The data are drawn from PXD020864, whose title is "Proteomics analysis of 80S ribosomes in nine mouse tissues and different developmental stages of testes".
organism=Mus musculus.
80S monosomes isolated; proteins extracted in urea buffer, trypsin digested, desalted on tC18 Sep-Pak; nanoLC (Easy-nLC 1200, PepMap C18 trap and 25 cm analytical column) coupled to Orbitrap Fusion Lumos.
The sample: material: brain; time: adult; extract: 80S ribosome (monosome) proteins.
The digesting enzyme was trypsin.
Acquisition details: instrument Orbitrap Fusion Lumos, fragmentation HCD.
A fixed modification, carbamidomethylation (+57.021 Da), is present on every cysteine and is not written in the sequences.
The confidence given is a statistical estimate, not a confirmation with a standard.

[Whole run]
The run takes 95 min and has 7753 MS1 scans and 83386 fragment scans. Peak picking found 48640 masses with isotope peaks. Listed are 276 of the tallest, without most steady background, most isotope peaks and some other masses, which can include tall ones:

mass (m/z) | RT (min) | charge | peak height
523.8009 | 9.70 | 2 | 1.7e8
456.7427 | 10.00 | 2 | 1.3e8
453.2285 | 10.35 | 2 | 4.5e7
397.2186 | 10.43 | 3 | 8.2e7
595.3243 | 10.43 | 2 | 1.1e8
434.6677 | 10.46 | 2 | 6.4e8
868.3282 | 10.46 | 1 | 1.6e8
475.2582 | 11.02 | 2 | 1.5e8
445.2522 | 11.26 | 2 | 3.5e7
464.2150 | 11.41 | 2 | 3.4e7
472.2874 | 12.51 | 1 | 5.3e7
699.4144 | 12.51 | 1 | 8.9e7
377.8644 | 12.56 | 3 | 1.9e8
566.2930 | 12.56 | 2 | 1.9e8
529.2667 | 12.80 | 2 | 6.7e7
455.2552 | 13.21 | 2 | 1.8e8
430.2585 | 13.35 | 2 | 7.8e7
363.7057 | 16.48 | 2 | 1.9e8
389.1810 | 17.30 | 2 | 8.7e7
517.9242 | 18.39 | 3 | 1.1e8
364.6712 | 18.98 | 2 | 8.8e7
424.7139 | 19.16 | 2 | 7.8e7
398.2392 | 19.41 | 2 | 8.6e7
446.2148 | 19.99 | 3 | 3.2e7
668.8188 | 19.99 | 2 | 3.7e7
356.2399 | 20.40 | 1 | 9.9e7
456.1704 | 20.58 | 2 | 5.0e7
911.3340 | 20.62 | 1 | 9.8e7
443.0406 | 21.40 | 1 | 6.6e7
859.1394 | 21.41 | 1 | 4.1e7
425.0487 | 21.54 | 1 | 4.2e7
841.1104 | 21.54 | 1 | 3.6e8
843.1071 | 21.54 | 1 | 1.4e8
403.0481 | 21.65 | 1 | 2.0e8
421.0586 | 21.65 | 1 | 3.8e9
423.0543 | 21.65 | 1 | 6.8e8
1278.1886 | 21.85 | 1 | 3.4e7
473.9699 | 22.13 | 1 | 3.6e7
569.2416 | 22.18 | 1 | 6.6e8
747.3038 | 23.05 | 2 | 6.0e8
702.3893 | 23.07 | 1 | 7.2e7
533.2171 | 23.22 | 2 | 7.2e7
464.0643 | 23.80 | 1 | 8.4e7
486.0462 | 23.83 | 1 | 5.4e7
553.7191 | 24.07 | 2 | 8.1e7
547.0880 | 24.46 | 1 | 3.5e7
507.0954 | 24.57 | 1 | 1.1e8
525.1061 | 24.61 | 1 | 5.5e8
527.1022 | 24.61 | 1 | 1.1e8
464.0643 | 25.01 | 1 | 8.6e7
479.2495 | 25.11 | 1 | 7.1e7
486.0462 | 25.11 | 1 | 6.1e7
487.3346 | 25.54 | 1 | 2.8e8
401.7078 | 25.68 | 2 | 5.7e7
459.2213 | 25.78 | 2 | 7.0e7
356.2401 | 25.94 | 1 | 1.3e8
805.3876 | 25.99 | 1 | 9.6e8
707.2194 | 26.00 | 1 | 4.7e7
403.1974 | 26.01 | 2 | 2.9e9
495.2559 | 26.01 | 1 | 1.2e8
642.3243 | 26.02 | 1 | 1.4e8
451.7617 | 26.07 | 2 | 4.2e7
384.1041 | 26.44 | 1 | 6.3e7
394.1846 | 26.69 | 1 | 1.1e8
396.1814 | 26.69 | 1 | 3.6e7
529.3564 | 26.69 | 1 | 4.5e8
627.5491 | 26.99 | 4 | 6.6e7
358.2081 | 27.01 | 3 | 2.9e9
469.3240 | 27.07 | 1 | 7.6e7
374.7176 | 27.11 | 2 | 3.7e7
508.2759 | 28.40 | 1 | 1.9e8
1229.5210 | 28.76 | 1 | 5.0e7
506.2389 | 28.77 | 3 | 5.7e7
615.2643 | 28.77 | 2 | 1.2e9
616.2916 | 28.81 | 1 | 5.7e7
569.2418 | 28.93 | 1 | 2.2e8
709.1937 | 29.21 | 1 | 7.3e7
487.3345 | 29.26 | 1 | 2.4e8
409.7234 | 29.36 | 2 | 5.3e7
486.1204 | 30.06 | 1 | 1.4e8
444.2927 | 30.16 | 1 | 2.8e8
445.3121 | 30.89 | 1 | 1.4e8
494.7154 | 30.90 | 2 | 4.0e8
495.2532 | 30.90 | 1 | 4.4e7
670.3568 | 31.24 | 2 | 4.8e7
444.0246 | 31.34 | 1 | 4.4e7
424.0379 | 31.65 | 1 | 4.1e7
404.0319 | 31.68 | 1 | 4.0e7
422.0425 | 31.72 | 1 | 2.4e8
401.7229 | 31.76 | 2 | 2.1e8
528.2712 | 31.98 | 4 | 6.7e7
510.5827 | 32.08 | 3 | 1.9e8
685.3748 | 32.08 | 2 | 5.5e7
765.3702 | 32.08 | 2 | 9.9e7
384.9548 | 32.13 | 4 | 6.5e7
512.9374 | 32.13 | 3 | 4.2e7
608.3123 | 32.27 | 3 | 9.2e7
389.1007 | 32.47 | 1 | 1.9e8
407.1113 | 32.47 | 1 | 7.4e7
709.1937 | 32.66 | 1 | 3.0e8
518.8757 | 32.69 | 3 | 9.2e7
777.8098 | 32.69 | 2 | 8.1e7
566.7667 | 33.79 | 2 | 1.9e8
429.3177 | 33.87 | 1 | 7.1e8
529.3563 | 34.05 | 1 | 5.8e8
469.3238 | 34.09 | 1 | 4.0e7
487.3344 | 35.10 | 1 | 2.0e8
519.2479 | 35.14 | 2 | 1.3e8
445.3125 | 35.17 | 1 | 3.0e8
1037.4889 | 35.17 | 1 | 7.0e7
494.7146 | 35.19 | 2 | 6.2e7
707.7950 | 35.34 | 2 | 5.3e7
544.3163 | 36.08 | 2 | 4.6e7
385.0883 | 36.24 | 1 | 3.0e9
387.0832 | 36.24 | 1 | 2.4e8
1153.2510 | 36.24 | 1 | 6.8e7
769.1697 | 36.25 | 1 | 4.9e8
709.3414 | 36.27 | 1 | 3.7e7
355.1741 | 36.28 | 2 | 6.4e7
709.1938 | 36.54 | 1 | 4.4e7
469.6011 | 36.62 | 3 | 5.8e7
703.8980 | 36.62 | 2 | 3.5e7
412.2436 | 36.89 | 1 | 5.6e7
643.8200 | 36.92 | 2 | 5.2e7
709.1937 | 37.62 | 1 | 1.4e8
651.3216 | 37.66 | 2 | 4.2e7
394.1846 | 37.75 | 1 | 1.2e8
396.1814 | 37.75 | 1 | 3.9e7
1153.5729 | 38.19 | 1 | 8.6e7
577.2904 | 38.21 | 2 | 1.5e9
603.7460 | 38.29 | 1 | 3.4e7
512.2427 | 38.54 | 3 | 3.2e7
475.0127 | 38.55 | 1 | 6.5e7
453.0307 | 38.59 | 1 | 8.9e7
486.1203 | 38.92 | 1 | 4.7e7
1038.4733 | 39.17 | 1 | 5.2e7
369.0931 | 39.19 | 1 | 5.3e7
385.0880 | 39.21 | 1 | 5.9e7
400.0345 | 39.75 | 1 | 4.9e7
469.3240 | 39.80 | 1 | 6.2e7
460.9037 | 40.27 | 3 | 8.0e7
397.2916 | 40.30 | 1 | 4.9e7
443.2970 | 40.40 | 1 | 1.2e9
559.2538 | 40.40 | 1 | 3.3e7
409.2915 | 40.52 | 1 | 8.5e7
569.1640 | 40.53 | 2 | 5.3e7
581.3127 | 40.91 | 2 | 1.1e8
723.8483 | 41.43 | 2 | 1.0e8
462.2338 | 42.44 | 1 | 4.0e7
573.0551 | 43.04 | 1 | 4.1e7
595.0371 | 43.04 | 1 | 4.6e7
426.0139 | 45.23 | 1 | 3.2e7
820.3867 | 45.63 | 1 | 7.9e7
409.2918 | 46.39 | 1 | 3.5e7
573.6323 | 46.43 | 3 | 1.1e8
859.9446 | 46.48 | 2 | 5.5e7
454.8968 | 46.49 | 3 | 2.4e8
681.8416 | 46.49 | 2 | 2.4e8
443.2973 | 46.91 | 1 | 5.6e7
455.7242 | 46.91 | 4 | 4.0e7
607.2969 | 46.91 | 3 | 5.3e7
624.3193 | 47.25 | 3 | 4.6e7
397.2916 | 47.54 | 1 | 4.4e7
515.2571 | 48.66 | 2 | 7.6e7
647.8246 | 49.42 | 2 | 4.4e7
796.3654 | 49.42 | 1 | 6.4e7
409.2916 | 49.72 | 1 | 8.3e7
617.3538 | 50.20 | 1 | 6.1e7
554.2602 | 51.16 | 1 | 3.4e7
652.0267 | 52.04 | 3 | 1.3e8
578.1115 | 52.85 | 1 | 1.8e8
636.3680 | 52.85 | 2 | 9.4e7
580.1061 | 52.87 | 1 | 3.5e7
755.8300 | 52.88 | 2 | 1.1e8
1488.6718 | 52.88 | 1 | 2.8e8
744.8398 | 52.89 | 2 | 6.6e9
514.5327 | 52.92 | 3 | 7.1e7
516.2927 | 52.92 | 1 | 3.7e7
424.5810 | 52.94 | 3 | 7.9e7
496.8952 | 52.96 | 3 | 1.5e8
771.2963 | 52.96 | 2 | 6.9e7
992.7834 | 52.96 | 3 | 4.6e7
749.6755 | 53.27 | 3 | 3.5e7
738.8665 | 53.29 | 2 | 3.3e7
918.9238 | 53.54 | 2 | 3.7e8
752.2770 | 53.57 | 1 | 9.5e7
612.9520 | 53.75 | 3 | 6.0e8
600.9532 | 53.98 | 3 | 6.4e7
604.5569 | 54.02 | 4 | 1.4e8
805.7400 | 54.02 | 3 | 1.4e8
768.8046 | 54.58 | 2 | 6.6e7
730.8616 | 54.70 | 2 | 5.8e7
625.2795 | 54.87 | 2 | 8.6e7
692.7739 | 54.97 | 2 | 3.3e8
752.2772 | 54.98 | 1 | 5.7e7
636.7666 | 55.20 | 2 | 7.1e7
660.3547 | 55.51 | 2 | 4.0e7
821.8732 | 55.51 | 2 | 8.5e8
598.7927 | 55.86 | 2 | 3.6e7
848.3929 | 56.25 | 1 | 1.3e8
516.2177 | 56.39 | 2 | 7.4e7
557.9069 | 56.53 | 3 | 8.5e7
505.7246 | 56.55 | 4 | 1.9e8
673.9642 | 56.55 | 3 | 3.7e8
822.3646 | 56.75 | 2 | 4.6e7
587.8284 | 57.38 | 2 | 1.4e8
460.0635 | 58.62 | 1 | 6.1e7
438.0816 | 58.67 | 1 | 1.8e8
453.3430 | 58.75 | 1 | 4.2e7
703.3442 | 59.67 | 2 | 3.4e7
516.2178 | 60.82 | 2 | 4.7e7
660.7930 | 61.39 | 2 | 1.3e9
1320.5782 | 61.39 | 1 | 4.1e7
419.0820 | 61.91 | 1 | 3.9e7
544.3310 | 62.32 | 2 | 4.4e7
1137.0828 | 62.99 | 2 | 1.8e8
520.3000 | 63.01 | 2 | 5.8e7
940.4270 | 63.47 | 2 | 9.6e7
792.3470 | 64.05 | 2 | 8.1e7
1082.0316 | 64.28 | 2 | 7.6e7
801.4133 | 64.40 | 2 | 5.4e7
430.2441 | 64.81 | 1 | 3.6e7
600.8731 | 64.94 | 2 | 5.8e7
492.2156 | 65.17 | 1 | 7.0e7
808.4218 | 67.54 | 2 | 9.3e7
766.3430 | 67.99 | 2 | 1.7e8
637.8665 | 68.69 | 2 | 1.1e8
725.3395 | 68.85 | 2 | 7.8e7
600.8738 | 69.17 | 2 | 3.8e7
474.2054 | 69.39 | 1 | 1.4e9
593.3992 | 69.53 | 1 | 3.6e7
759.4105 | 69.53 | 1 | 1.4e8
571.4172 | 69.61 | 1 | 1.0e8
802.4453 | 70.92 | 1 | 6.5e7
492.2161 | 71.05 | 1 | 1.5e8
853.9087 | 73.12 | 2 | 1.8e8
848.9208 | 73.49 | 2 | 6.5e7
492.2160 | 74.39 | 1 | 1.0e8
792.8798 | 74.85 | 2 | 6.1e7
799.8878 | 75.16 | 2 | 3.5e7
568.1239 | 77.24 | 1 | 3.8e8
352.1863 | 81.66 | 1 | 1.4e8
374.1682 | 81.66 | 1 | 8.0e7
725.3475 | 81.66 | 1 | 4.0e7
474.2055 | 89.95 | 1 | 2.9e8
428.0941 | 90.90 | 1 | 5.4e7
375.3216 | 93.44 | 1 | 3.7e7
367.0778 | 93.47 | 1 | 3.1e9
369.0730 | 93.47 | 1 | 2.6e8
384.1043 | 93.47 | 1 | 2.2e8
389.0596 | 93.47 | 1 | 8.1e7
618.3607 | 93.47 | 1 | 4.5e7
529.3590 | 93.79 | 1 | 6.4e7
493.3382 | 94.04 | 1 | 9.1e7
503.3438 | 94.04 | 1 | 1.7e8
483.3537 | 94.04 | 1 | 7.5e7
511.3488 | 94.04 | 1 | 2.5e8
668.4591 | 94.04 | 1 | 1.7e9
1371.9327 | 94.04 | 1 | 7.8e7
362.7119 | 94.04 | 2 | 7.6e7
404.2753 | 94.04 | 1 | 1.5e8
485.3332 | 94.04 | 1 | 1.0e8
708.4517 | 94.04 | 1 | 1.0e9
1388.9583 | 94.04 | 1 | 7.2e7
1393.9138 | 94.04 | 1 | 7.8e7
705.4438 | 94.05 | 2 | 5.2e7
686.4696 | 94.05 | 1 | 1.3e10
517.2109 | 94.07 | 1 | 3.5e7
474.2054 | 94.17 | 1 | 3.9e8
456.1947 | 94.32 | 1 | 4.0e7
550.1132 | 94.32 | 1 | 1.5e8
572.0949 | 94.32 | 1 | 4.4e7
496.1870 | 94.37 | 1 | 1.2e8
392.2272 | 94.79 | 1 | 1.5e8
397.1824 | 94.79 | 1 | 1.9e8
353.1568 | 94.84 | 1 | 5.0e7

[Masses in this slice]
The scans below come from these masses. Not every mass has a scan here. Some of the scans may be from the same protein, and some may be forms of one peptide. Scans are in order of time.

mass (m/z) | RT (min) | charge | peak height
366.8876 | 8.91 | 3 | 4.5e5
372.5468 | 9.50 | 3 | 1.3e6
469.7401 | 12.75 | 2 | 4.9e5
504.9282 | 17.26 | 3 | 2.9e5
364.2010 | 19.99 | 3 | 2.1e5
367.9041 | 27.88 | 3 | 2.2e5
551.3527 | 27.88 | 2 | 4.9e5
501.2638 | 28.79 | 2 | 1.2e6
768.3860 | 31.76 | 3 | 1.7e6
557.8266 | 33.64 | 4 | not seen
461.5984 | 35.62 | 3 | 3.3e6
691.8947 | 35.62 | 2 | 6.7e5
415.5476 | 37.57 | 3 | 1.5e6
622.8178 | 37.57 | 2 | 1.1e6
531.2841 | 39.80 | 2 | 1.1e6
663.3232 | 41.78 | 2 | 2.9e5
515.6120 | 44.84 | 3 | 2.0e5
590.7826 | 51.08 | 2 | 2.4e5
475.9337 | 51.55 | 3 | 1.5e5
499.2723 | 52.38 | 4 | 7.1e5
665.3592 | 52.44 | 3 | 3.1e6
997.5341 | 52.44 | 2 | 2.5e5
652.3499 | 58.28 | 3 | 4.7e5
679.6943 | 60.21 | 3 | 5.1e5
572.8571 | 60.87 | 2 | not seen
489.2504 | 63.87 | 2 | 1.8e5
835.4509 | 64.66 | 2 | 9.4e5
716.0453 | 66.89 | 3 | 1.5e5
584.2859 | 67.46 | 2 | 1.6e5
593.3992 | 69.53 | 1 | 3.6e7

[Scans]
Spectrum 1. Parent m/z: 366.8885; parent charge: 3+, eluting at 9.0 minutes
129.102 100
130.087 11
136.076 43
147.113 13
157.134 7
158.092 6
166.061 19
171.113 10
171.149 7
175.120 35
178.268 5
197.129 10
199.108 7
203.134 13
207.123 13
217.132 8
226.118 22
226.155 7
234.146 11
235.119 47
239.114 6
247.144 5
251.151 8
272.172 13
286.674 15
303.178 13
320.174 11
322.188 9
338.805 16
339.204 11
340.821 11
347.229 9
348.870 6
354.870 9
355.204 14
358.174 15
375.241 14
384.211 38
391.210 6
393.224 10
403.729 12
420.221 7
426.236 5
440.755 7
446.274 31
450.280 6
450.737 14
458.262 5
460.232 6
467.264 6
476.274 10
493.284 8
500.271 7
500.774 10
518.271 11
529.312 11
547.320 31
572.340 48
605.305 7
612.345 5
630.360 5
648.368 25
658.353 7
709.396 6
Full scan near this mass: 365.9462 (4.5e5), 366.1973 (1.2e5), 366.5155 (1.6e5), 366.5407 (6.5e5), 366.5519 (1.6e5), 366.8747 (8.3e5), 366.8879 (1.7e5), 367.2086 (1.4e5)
Annotation: 175.12 y1 +R | 375.24 y3 +SL | 446.27 y4 +A | 547.32 y5 +T | 648.37 y6 +T | 393.22 y7^2 +H | 450.28 b4 | 158.09 y1-NH3 | 529.31 y5-H2O | 630.36 y6-H2O | 384.21 y7-H2O^2 | 440.76 y8-H2O^2 | 476.27 y9-H2O^2 | 217.13 b4-NH3^2 | 322.19 int ALH
Rank 1: KALHTTASLR with an M+1 precursor
Posterior probability: 90%

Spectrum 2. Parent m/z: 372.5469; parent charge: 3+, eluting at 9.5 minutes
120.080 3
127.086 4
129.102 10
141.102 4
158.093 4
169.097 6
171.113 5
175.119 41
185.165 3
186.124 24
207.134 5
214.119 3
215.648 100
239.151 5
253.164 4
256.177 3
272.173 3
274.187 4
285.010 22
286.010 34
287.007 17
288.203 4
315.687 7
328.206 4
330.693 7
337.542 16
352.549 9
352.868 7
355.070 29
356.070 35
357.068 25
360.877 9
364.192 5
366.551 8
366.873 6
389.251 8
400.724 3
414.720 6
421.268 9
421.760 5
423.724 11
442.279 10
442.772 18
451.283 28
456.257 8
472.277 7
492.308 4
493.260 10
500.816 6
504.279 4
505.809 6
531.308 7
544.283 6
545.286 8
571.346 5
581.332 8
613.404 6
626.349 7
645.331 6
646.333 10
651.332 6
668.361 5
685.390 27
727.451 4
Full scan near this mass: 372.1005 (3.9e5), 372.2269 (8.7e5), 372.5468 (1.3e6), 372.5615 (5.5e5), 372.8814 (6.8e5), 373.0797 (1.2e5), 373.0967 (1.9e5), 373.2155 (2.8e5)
Annotation: 175.12 y1 +R | 288.20 y2 +I | 389.25 y3 +T | 504.28 y4 +D | 330.69 y5^2 +R | 423.72 y7^2 +AD | 456.26 b4 | 364.19 b6^2 +RD | 414.72 b7^2 +T | 158.09 y1-NH3 | 186.12 y3-H2O^2 | 493.26 y8-NH3^2 | 253.16 b2-NH3 | 127.09 b2-NH3^2 | 366.87 precursor-NH3^3
Rank 1: IRADRDTIR
Posterior probability: 99%

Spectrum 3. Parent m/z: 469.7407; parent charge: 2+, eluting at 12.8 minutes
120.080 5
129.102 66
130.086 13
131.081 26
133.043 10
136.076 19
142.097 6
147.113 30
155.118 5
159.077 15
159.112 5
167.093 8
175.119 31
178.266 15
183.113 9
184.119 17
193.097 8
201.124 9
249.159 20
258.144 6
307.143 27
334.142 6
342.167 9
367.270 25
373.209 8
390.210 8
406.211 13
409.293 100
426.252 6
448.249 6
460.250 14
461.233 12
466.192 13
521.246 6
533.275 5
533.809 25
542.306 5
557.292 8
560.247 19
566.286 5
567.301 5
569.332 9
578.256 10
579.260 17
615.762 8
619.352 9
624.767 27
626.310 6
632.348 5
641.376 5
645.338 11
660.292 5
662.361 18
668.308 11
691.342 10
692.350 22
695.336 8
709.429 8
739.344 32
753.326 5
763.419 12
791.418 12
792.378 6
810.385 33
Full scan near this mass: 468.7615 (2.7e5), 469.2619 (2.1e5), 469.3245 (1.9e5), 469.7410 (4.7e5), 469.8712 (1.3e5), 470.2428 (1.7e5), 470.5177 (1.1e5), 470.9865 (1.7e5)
Annotation: 147.11 y1 +K | 307.14 y2 +C | 406.21 y3 +V | 521.25 y4 +D | 668.31 y5 +F | 739.34 y6 +A | 810.39 y7 +A | 533.28 b5 | 632.35 b6 +V | 792.38 b7 +C | 129.10 y1-H2O | 130.09 y1-NH3 | 183.11 b2-NH3 | 461.23 precursor-NH3^2 | 334.14 int AFD | 120.08 immonium F | 133.04 immonium C(cam)
Rank 1: KAAFDVCK
Posterior probability: 99%

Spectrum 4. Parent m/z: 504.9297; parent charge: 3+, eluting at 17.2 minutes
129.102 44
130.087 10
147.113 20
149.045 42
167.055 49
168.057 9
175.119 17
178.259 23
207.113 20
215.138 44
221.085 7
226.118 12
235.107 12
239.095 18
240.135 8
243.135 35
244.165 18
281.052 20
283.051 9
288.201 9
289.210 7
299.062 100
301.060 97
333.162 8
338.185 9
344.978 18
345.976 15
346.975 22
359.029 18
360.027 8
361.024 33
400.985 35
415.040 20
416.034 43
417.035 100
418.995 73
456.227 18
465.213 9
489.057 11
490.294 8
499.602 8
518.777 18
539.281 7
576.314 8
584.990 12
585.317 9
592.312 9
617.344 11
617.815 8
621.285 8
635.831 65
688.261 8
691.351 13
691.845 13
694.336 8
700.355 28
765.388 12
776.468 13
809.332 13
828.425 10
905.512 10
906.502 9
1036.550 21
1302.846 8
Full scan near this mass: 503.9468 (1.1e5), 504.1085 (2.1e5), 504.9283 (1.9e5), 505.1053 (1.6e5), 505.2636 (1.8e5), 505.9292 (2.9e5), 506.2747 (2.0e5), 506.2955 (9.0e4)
Annotation: 147.11 y1 +K | 490.29 y5 | 776.47 y8 +TGK | 905.51 y9 +E | 1036.55 y10 +M | 518.78 y10^2 | 592.31 y11^2 +F | 635.83 y12^2 +S | 700.36 y13^2 +E | 243.14 b2 +LE | 129.10 y1-H2O | 130.09 y1-NH3 | 691.35 y13-H2O^2 | 691.85 y13-NH3^2 | 215.14 a2
Rank 1: LESFMETGKGASKK
Posterior probability: 99%

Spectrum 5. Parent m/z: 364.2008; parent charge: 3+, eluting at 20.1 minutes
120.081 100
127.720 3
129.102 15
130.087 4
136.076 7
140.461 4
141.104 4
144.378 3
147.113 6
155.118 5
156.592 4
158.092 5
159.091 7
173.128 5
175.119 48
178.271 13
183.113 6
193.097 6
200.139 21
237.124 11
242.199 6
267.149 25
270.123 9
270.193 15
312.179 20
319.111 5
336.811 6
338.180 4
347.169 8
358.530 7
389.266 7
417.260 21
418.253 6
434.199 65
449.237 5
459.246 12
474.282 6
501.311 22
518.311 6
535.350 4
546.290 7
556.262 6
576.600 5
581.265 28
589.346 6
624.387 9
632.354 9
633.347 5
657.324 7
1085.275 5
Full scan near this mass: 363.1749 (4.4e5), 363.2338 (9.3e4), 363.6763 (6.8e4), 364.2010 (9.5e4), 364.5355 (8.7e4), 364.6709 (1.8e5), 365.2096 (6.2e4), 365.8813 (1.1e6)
Annotation: 175.12 y1 +R | 312.18 y2 +H | 156.59 y2^2 | 459.25 y3 +F | 270.19 b2 +RL | 417.26 b3 +F | 518.31 b4 +T | 632.35 b5 +N | 158.09 y1-NH3 | 556.26 y4-NH3 | 242.20 a2 | 389.27 a3 | 358.53 precursor-NH3^3 | 120.08 immonium F
Rank 1: RLFTNFHR
Posterior probability: 99%

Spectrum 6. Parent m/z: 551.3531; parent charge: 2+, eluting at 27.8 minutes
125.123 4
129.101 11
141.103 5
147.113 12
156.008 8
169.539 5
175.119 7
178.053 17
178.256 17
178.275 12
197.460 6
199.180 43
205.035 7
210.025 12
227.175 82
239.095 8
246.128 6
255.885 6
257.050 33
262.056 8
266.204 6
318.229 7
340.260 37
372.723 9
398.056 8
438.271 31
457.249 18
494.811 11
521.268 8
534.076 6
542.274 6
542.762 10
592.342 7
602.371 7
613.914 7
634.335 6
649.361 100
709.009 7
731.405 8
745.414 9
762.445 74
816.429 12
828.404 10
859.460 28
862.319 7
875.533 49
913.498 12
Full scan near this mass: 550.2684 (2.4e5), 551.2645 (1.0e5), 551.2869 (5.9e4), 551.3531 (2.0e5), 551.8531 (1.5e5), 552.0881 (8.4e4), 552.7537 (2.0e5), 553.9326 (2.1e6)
Annotation: 147.11 y1 +K | 592.34 y5 | 649.36 y6 +G | 762.45 y7 +I | 875.53 y8 +I | 438.27 y8^2 | 494.81 y9^2 +L | 227.18 b2 +LL | 340.26 b3 +I | 129.10 y1-H2O | 745.41 y7-NH3 | 372.72 y7-H2O^2 | 199.18 a2
Rank 1: LLIIGTTSRK
Posterior probability: 99%

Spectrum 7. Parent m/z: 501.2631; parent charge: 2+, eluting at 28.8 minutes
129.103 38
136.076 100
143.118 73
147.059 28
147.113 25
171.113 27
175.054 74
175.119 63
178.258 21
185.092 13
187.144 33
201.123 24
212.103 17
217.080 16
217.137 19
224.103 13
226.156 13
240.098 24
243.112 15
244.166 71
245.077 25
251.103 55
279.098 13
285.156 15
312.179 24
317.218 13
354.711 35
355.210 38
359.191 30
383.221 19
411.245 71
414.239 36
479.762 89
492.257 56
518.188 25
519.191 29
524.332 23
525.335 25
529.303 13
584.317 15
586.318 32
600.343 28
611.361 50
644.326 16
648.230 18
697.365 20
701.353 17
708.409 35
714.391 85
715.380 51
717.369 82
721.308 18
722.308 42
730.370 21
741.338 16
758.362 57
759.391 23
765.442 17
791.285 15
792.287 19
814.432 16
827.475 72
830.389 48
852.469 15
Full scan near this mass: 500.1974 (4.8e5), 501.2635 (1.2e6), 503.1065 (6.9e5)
Annotation: 147.11 y1 +K | 244.17 y2 +P | 600.34 y5 +ARE | 714.39 y6 +N | 827.48 y7 +L | 414.24 y7^2 | 175.05 b1 +(+43.01)-M | 758.36 b6 | 129.10 y1-H2O | 226.16 y2-H2O | 697.37 y6-NH3 | 741.34 b6-NH3 | 147.06 a1 | 730.37 a6 | 492.26 precursor-H2O^2
Rank 1: (+43.01)-MLNAREPK
Posterior probability: 90%

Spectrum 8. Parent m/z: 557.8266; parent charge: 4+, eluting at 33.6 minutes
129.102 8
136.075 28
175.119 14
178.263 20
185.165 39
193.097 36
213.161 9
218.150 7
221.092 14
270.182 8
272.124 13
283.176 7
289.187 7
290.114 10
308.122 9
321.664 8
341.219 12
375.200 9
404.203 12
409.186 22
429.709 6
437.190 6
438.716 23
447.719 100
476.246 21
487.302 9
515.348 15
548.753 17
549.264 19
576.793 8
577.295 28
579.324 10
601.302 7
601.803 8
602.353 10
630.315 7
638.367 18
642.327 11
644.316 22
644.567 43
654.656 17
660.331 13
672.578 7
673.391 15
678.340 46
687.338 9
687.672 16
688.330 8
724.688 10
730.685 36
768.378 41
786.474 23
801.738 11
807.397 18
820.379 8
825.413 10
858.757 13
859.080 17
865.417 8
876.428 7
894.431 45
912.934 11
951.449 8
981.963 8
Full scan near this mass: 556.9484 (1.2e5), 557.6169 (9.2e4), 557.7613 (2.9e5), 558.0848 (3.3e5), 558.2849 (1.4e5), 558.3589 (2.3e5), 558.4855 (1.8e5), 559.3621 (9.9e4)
Annotation: none
Rank 1: no reliable match

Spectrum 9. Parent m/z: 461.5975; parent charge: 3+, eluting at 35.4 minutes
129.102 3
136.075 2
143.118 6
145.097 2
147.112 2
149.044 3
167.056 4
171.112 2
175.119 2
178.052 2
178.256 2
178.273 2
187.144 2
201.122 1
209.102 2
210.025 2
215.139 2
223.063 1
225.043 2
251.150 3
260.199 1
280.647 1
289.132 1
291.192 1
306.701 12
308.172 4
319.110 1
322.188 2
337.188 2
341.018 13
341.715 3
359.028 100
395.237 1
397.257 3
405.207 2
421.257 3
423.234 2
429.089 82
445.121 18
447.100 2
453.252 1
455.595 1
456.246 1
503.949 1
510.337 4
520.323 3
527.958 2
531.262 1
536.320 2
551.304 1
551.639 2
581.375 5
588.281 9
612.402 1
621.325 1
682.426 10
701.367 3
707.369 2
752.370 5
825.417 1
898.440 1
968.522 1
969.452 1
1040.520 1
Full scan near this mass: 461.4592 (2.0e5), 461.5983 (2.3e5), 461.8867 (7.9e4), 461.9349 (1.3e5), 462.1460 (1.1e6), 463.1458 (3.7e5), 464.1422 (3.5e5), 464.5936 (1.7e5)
Annotation: 147.11 y1 +K | 260.20 y2 +I | 397.26 y3 +H | 510.34 y4 +L | 581.38 y5 +A | 291.19 y5^2 | 682.43 y6 +T | 341.72 y6^2 | 289.13 b2 +CK | 531.26 b4 +EL | 588.28 b5 +G | 701.37 b6 +I | 129.10 y1-H2O | 968.52 b9-H2O | 455.60 precursor-H2O^3
Rank 1: CKELGITALHIK
Posterior probability: 90%

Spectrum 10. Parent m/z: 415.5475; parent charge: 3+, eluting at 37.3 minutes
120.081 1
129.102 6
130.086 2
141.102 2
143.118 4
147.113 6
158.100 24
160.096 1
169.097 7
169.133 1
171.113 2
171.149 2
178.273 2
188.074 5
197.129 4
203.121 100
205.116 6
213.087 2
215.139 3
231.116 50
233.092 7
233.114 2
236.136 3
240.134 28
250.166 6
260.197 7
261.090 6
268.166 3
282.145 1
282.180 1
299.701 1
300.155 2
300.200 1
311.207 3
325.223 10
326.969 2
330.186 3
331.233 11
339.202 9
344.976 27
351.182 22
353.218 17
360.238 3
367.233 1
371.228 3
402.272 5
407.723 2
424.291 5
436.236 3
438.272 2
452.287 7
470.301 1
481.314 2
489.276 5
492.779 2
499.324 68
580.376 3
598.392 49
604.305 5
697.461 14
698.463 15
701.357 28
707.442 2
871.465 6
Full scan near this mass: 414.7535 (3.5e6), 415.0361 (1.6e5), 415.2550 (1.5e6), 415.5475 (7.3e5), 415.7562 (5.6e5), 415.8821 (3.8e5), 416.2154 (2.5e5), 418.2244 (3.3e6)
Annotation: 360.24 y3 +KGR | 489.28 y4 +E | 604.31 y5 +D | 701.36 y6 +P | 351.18 y6^2 | 407.72 y7^2 +L | 871.47 y8 +G | 436.24 y8^2 | 492.78 y9^2 +I | 261.09 b2 +ME | 236.14 y4-H2O^2 | 233.09 a2
Rank 1: MEIGLPDEKGR
Posterior probability: 90%
Likely also present: MVVPAALK (2+, m/z 414.75): 147.11 y1 | 231.12 b2 | 260.20 y2 | 330.19 b3 | 331.23 y3 | 402.27 y4 | 499.32 y5 | 598.39 y6 | 697.46 y7

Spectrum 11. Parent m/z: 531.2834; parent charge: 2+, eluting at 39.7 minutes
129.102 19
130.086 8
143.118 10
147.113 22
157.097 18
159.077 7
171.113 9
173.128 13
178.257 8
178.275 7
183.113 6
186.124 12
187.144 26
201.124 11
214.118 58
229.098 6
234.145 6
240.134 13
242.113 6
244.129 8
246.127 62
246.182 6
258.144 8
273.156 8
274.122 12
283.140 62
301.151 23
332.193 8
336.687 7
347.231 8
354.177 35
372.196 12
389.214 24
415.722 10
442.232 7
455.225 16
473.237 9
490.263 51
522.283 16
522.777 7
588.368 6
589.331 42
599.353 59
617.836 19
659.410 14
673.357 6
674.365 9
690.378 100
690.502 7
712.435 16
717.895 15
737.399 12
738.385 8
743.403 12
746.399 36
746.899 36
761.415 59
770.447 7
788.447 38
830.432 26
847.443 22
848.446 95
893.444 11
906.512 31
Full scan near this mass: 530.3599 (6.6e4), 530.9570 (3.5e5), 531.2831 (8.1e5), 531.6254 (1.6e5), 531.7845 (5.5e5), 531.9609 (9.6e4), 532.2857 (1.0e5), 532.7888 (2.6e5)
Annotation: 147.11 y1 +K | 332.19 y3 +GQ | 389.21 y4 +G | 490.26 y5 +T | 589.33 y6 +V | 690.38 y7 +T | 761.42 y8 +A | 848.45 y9 +S | 214.12 b2 +(+43.01)-GL | 301.15 b3 +S | 473.24 b5 +AT | 673.36 b7 +VT | 129.10 y1-H2O | 130.09 y1-NH3 | 258.14 y2-NH3 | 336.69 y7-H2O^2 | 743.40 y8-H2O | 830.43 y9-H2O | 415.72 y9-H2O^2 | 283.14 b3-H2O | 354.18 b4-H2O | 455.23 b5-H2O | 186.12 a2 | 273.16 a3 | 522.28 precursor-H2O^2 | 159.08 int SA | 173.13 int LS-CO | 183.11 int LS-H2O | 201.12 int LS
Rank 1: (+43.01)-GLSATVTGGQK
Posterior probability: 90%

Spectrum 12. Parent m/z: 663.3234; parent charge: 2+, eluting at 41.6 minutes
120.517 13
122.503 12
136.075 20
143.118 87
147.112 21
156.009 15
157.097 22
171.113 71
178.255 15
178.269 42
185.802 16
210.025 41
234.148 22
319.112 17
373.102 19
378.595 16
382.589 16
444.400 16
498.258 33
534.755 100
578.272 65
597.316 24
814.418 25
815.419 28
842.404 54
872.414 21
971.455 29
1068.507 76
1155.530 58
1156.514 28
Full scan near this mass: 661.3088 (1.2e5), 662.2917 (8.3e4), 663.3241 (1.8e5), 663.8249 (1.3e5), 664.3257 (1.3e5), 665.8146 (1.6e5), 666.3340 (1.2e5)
Annotation: 147.11 y1 +K | 234.15 y2 +S | 498.26 y4 +TY | 597.32 y5 +V | 842.40 y7 +NM | 971.46 y8 +E | 1068.51 y9 +P | 534.76 y9^2 | 1155.53 y10 +S | 578.27 y10^2 | 171.11 b2 +AV | 143.12 a2 | 136.08 immonium Y
Rank 1: AVSPENMVTYSK
Posterior probability: 99%

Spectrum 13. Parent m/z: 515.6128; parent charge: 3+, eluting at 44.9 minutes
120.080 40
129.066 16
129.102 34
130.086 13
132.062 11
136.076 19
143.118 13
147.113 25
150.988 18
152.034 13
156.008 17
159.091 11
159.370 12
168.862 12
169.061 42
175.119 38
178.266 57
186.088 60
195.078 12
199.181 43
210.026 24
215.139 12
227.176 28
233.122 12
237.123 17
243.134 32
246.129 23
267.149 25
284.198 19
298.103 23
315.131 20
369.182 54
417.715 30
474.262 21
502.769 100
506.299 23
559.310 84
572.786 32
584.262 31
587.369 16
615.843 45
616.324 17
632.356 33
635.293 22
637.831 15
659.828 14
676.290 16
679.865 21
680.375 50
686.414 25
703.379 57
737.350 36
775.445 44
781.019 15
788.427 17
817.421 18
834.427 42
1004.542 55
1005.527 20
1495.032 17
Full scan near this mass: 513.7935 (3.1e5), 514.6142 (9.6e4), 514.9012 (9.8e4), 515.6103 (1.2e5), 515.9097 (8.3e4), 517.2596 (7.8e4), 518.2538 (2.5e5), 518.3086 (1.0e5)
Annotation: 175.12 y1 +R | 632.36 y5 | 703.38 y6 +A | 834.43 y7 +M | 417.72 y7^2 | 474.26 y8^2 +L | 1004.54 y9 +G | 502.77 y9^2 | 559.31 y10^2 +I | 615.84 y11^2 +L | 680.38 y12^2 +E | 186.09 b2 +GQ | 315.13 b3 +E | 169.06 b2-NH3 | 298.10 b3-NH3 | 199.18 int LI-CO | 215.14 int EL-CO | 227.18 int LI | 243.13 int EL | 284.20 int LIG
Rank 1: GQELIGLMANSQKR
Posterior probability: 99%

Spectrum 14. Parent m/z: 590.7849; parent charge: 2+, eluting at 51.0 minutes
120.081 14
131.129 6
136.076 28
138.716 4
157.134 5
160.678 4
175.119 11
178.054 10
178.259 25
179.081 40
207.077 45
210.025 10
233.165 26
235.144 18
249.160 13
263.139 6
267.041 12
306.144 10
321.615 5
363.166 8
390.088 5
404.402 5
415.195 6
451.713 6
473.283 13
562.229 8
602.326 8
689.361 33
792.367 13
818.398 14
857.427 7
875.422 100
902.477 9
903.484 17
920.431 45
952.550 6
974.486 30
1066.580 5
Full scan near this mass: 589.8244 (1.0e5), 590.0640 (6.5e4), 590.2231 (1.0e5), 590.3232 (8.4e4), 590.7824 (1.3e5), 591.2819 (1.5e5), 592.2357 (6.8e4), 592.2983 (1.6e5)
Annotation: 175.12 y1 +R | 473.28 y4 +ANI | 602.33 y5 +E | 689.36 y6 +S | 818.40 y7 +E | 875.42 y8 +G | 974.49 y9 +V | 207.08 b1 +(+43.01)-Y | 306.14 b2 +V | 363.17 b3 +G | 179.08 a1 | 136.08 immonium Y
Rank 1: (+43.01)-YVGESEANIR
Posterior probability: 90%

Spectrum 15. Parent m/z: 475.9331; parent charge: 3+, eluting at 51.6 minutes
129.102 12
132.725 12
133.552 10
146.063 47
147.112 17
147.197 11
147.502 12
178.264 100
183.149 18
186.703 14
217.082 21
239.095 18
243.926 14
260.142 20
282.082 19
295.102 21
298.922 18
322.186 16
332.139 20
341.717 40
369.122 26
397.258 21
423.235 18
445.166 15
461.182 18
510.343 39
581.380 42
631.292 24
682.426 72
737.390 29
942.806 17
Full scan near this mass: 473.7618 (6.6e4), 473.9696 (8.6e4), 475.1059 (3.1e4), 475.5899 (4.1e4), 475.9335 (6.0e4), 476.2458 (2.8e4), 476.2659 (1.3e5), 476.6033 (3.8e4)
Compared with scan 9, the neutral mass is about 43.01 Da heavier. Shared peaks include that scan's y1, y3, y4, y5, y6 and y6^2. Moved by the same mass: scan 9's b2 to 332.14, b5 to 631.29.
Annotation: 147.11 y1 +K | 397.26 y3 +HI | 510.34 y4 +L | 581.38 y5 +A | 682.43 y6 +T | 341.72 y6^2 | 332.14 b2 +(+43.01)-CK | 461.18 b3 +E | 631.29 b5 +LG | 129.10 y1-H2O | 322.19 int ALH | 423.24 int TALH
Rank 1: (+43.01)-CKELGITALHIK
Posterior probability: 80%
Other contenders: CK(+43.01)ELGITALHIK - 10%

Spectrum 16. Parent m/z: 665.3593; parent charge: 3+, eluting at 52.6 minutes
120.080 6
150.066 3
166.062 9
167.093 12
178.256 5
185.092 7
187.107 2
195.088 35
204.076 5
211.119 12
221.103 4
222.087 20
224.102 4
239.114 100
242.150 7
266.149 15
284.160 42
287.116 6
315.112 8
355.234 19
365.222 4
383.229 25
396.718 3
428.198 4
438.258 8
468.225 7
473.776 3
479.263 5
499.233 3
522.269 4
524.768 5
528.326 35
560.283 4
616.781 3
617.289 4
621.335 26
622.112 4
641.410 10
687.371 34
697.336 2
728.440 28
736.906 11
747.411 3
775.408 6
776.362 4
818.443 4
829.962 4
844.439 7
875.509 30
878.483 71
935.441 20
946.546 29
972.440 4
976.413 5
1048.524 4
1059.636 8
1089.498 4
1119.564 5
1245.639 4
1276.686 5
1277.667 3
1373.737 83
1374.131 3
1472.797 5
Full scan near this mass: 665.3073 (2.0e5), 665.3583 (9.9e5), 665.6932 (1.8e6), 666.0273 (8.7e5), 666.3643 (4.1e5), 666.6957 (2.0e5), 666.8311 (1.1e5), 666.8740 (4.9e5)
Annotation: 528.33 y4 | 641.41 y5 +L | 728.44 y6 +S | 875.51 y7 +F | 438.26 y7^2 | 946.55 y8 +A | 473.78 y8^2 | 1059.64 y9 +I | 1276.69 y11 +GC | 1373.74 y12 +P | 687.37 y12^2 | 1472.80 y13 +V | 736.91 y13^2 | 829.96 y15^2 +SV | 878.48 y16^2 +P | 239.11 b2 +TH | 522.27 b5 +PSV | 621.34 b6 +V | 775.41 b8 +PG | 935.44 b9 +C | 468.23 b9^2 | 1048.52 b10 +I | 524.77 b10^2 | 1119.56 b11 +A | 560.28 b11^2 | 221.10 b2-H2O | 211.12 a2 | 747.41 a8 | 185.09 int PS | 187.11 int SV | 266.15 int PSV-H2O | 284.16 int PSV | 315.11 int PGC | 383.23 int PSVV | 428.20 int PGCI | 499.23 int PGCIA | 120.08 immonium F
Rank 1: THPSVVPGCIAFSLPQRK
Posterior probability: 99%

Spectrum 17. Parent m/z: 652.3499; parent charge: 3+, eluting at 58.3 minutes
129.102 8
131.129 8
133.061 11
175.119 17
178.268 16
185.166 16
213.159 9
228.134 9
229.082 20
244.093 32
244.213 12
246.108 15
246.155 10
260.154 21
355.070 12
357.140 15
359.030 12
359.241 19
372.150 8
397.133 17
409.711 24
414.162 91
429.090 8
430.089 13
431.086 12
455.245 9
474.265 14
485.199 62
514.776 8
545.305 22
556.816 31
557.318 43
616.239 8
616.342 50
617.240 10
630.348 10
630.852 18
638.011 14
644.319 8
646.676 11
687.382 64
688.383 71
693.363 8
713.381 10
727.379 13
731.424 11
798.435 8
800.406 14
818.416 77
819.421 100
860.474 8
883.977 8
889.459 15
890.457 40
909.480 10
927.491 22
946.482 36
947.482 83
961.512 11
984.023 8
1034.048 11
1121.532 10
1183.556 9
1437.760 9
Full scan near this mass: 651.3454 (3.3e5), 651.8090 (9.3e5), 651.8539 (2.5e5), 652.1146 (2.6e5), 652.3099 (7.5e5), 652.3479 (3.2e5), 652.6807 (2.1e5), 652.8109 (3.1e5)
Annotation: 175.12 y1 +R | 260.15 y4^2 +STR | 818.42 y7 +PSD | 409.71 y7^2 | 514.78 y9^2 +PI | 727.38 b6 | 927.49 b8 +VT | 800.41 y7-H2O | 909.48 b8-H2O | 455.25 b8-H2O^2 | 129.10 a1 | 646.68 precursor-NH3^3
Rank 1: (+43.01)-IGRIEDVTPIPSDSTRR
Posterior probability: 30%

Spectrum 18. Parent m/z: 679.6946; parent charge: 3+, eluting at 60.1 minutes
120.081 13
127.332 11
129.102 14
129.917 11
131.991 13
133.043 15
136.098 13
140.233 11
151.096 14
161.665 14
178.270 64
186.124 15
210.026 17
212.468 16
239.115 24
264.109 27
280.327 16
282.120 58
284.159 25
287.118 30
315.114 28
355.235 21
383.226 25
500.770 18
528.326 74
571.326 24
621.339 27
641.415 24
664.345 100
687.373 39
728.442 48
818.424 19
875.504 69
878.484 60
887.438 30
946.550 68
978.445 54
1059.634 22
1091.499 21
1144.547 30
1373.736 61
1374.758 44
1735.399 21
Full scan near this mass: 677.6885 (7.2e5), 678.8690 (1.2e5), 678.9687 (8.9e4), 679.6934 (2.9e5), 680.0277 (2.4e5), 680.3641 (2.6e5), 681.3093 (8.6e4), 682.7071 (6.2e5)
Compared with scan 16, the neutral mass is about 43.01 Da heavier. The peaks in common include scan 16's y5, y6, y7, y8, y9, y12, y12^2 and y16^2. Moved by the same mass: scan 16's b2 to 282.12, b6 to 664.35, b8 to 818.42, b9 to 978.45.
Annotation: 528.33 y4 | 641.42 y5 +L | 728.44 y6 +S | 875.50 y7 +F | 946.55 y8 +A | 1059.63 y9 +I | 1373.74 y12 +PGC | 687.37 y12^2 | 878.48 y16^2 | 282.12 b2 +(+43.01)-TH | 664.35 b6 | 818.42 b8 +PG | 978.45 b9 +C | 129.10 y1-H2O | 264.11 b2-H2O | 1144.55 b11-H2O | 284.16 int PSV | 315.11 int PGC | 120.08 immonium F | 133.04 immonium C(cam)
Rank 1: (+43.01)-THPSVVPGCIAFSLPQRK
Posterior probability: 75%

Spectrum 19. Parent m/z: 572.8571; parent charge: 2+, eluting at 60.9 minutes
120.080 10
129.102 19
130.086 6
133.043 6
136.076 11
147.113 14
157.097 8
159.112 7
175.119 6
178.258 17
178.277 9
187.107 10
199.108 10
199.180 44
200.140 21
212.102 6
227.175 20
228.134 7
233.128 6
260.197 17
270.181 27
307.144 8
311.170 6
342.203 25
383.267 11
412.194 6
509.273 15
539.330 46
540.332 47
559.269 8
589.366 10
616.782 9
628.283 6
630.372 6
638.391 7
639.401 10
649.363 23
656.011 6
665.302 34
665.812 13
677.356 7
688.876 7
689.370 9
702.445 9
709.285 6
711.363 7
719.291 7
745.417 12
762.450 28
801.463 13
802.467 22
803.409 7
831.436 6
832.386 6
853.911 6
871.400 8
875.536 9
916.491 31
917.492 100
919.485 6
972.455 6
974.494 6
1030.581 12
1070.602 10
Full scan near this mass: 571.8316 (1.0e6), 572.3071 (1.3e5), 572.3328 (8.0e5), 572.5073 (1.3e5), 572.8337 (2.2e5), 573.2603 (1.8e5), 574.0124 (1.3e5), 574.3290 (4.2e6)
Compared with scan 6, the neutral mass is about 43.01 Da heavier. Recurring here: that scan's y1, y6, y7 and y8. Moved by the same mass: scan 6's b2 to 270.18, b3 to 383.27.
Annotation: 147.11 y1 +K | 649.36 y6 | 762.45 y7 +I | 875.54 y8 +I | 157.10 b1 +(+43.01)-L | 270.18 b2 +L | 383.27 b3 +I | 130.09 y1-NH3 | 745.42 y7-NH3 | 129.10 a1
Rank 1: (+43.01)-LLIIGTTSRK
Posterior probability: 85%

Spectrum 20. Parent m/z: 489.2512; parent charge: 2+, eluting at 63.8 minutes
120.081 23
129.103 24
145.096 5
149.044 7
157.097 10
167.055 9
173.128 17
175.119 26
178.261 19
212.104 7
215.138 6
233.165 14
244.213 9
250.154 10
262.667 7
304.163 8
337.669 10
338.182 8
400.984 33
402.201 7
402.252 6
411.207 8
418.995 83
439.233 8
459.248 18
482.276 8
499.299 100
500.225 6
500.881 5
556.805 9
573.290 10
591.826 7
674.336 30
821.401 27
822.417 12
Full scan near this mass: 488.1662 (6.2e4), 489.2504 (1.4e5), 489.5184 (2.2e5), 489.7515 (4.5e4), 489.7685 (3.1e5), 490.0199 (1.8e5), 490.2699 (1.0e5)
Relative to scan 5, the neutral mass is about 113.09 Da lighter. The peaks in common include that scan's y1 and y3. Moved by the same mass: scan 5's b2 to 157.10 (b1 here), b3 to 304.16 (b2 here).
Annotation: 175.12 y1 +R | 459.25 y3 +FH | 573.29 y4 +N | 674.34 y5 +T | 337.67 y5^2 | 821.40 y6 +F | 411.21 y6^2 | 157.10 b1 +(+43.01)-L | 304.16 b2 +F | 402.20 b6^2 | 129.10 a1 | 500.23 int TNFH | 120.08 immonium F
Rank 1: (+43.01)-LFTNFHR
Posterior probability: 85%

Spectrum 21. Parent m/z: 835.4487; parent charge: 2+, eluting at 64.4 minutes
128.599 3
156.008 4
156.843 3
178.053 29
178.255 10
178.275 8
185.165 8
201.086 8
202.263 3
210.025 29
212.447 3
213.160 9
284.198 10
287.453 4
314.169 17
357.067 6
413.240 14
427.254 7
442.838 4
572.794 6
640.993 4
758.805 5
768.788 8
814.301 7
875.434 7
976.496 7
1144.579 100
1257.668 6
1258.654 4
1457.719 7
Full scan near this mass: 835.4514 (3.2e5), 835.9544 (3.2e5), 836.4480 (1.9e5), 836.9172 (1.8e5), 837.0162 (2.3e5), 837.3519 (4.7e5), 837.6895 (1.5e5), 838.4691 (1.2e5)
Annotation: 976.50 y8 | 1144.58 y10 +PA | 572.79 y10^2 | 1257.67 y11 +L | 213.16 b2 +VL | 284.20 b3 +A | 413.24 b4 +E | 185.17 a2 | 201.09 int AE | 427.25 int LAEL
Rank 1: VLAELPATELVQACR
Posterior probability: 90%

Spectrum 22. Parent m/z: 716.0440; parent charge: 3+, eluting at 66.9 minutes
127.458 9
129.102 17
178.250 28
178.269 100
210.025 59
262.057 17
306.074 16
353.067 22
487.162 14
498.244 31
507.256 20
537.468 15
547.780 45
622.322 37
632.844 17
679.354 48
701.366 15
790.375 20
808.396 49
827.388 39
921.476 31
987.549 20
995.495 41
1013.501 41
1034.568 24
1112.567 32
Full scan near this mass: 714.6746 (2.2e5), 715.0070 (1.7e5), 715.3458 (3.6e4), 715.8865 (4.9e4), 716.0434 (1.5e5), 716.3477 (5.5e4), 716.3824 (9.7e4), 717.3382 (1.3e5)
Annotation: 622.32 y6 | 679.35 y7 +G | 808.40 y8 +E | 921.48 y9 +L | 1034.57 y10 +L | 827.39 b7 | 1013.50 b9 +VS | 507.26 b9^2 | 1112.57 b10 +V | 129.10 y1-H2O | 790.38 y8-H2O | 995.50 b9-H2O | 498.24 b9-H2O^2 | 547.78 b10-H2O^2
Rank 1: (+43.01)-NSDRTPLVSVLLEGPPHSGK
Posterior probability: 40%

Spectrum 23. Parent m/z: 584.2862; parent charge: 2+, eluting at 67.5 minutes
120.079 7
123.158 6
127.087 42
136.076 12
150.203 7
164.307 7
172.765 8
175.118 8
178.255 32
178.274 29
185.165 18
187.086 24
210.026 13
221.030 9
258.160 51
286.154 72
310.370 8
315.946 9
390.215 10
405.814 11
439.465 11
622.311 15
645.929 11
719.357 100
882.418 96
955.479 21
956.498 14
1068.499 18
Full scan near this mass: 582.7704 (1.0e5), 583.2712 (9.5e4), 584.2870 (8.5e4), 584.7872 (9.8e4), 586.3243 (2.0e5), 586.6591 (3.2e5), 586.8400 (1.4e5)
Annotation: 390.22 y3 +GWK | 622.31 y5 +MT | 719.36 y6 +P | 882.42 y7 +Y | 1068.50 y8 +W | 286.15 b2 +VW | 258.16 a2 | 136.08 immonium Y
Rank 1: VWYPMTGWK
Posterior probability: 99%

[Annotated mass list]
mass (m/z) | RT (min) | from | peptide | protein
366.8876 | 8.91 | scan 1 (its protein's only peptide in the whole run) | KALHTTASLR with an M+1 precursor | Cd200 (rests on one peptide)
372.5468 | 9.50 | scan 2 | IRADRDTIR | Nptxr
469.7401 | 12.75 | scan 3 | KAAFDVCK | Nptxr
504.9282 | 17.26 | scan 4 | LESFMETGKGASKK | Prkra
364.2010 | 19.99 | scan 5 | RLFTNFHR | Pitpna
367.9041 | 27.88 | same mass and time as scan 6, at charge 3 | LLIIGTTSRK | Nsf
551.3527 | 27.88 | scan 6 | LLIIGTTSRK | Nsf
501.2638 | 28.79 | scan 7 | (+43.01)-MLNAREPK | Nsf
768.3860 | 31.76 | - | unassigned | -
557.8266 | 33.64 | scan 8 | unassigned | -
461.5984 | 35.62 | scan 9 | CKELGITALHIK | Rps14
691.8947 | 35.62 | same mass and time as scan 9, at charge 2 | CKELGITALHIK | Rps14
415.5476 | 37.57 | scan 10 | MEIGLPDEKGR | Nsf
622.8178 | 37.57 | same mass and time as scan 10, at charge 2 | MEIGLPDEKGR | Nsf
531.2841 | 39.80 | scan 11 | (+43.01)-GLSATVTGGQK | Plp1
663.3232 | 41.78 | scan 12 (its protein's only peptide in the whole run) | AVSPENMVTYSK | Cd200 (rests on one peptide)
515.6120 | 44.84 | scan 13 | GQELIGLMANSQKR | Snap47
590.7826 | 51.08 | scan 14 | (+43.01)-YVGESEANIR | Nsf
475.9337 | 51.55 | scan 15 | (+43.01)-CKELGITALHIK (site uncertain) | Rps14
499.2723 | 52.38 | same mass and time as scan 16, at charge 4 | THPSVVPGCIAFSLPQRK | Nsf
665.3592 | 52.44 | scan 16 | THPSVVPGCIAFSLPQRK | Nsf
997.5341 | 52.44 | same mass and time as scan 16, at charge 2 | THPSVVPGCIAFSLPQRK | Nsf
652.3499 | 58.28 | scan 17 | (+43.01)-IGRIEDVTPIPSDSTRR (only a guess) | Rps14, if the peptide is right
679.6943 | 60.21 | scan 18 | (+43.01)-THPSVVPGCIAFSLPQRK (uncertain) | Nsf, if the peptide is right
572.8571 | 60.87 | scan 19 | (+43.01)-LLIIGTTSRK | Nsf
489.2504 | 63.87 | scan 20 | (+43.01)-LFTNFHR | Pitpna
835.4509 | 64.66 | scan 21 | VLAELPATELVQACR | Fbxo2
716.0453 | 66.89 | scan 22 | (+43.01)-NSDRTPLVSVLLEGPPHSGK (only a guess) | Nsf, if the peptide is right
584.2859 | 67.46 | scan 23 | VWYPMTGWK | Dmxl2
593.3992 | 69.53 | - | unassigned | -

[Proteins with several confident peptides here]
- Scans 1 and 12: 2 peptides of OX-2 membrane glycoprotein (Cd200, O54901). These scans cover residues 41-50 and 69-80 of its 278 residues.
- Scans 2 and 3: 2 peptides of Neuronal pentraxin receptor (Nptxr, Q99J85). These scans cover residues 139-147 and 481-488 of its 493 residues.
- Scans 5 and 20: 2 peptides of Phosphatidylinositol transfer protein alpha isoform (Pitpna, P53810). These scans cover residues 220-227 of its 271 residues.
- Scans 6, 7, 10, 14, 16 and 19: 5 peptides of Vesicle-fusing ATPase (Nsf, P46460). These scans cover residues 51-68, 276-283, 294-303, 393-403 and 640-649 of its 744 residues. Scans 18 and 22 may belong here too.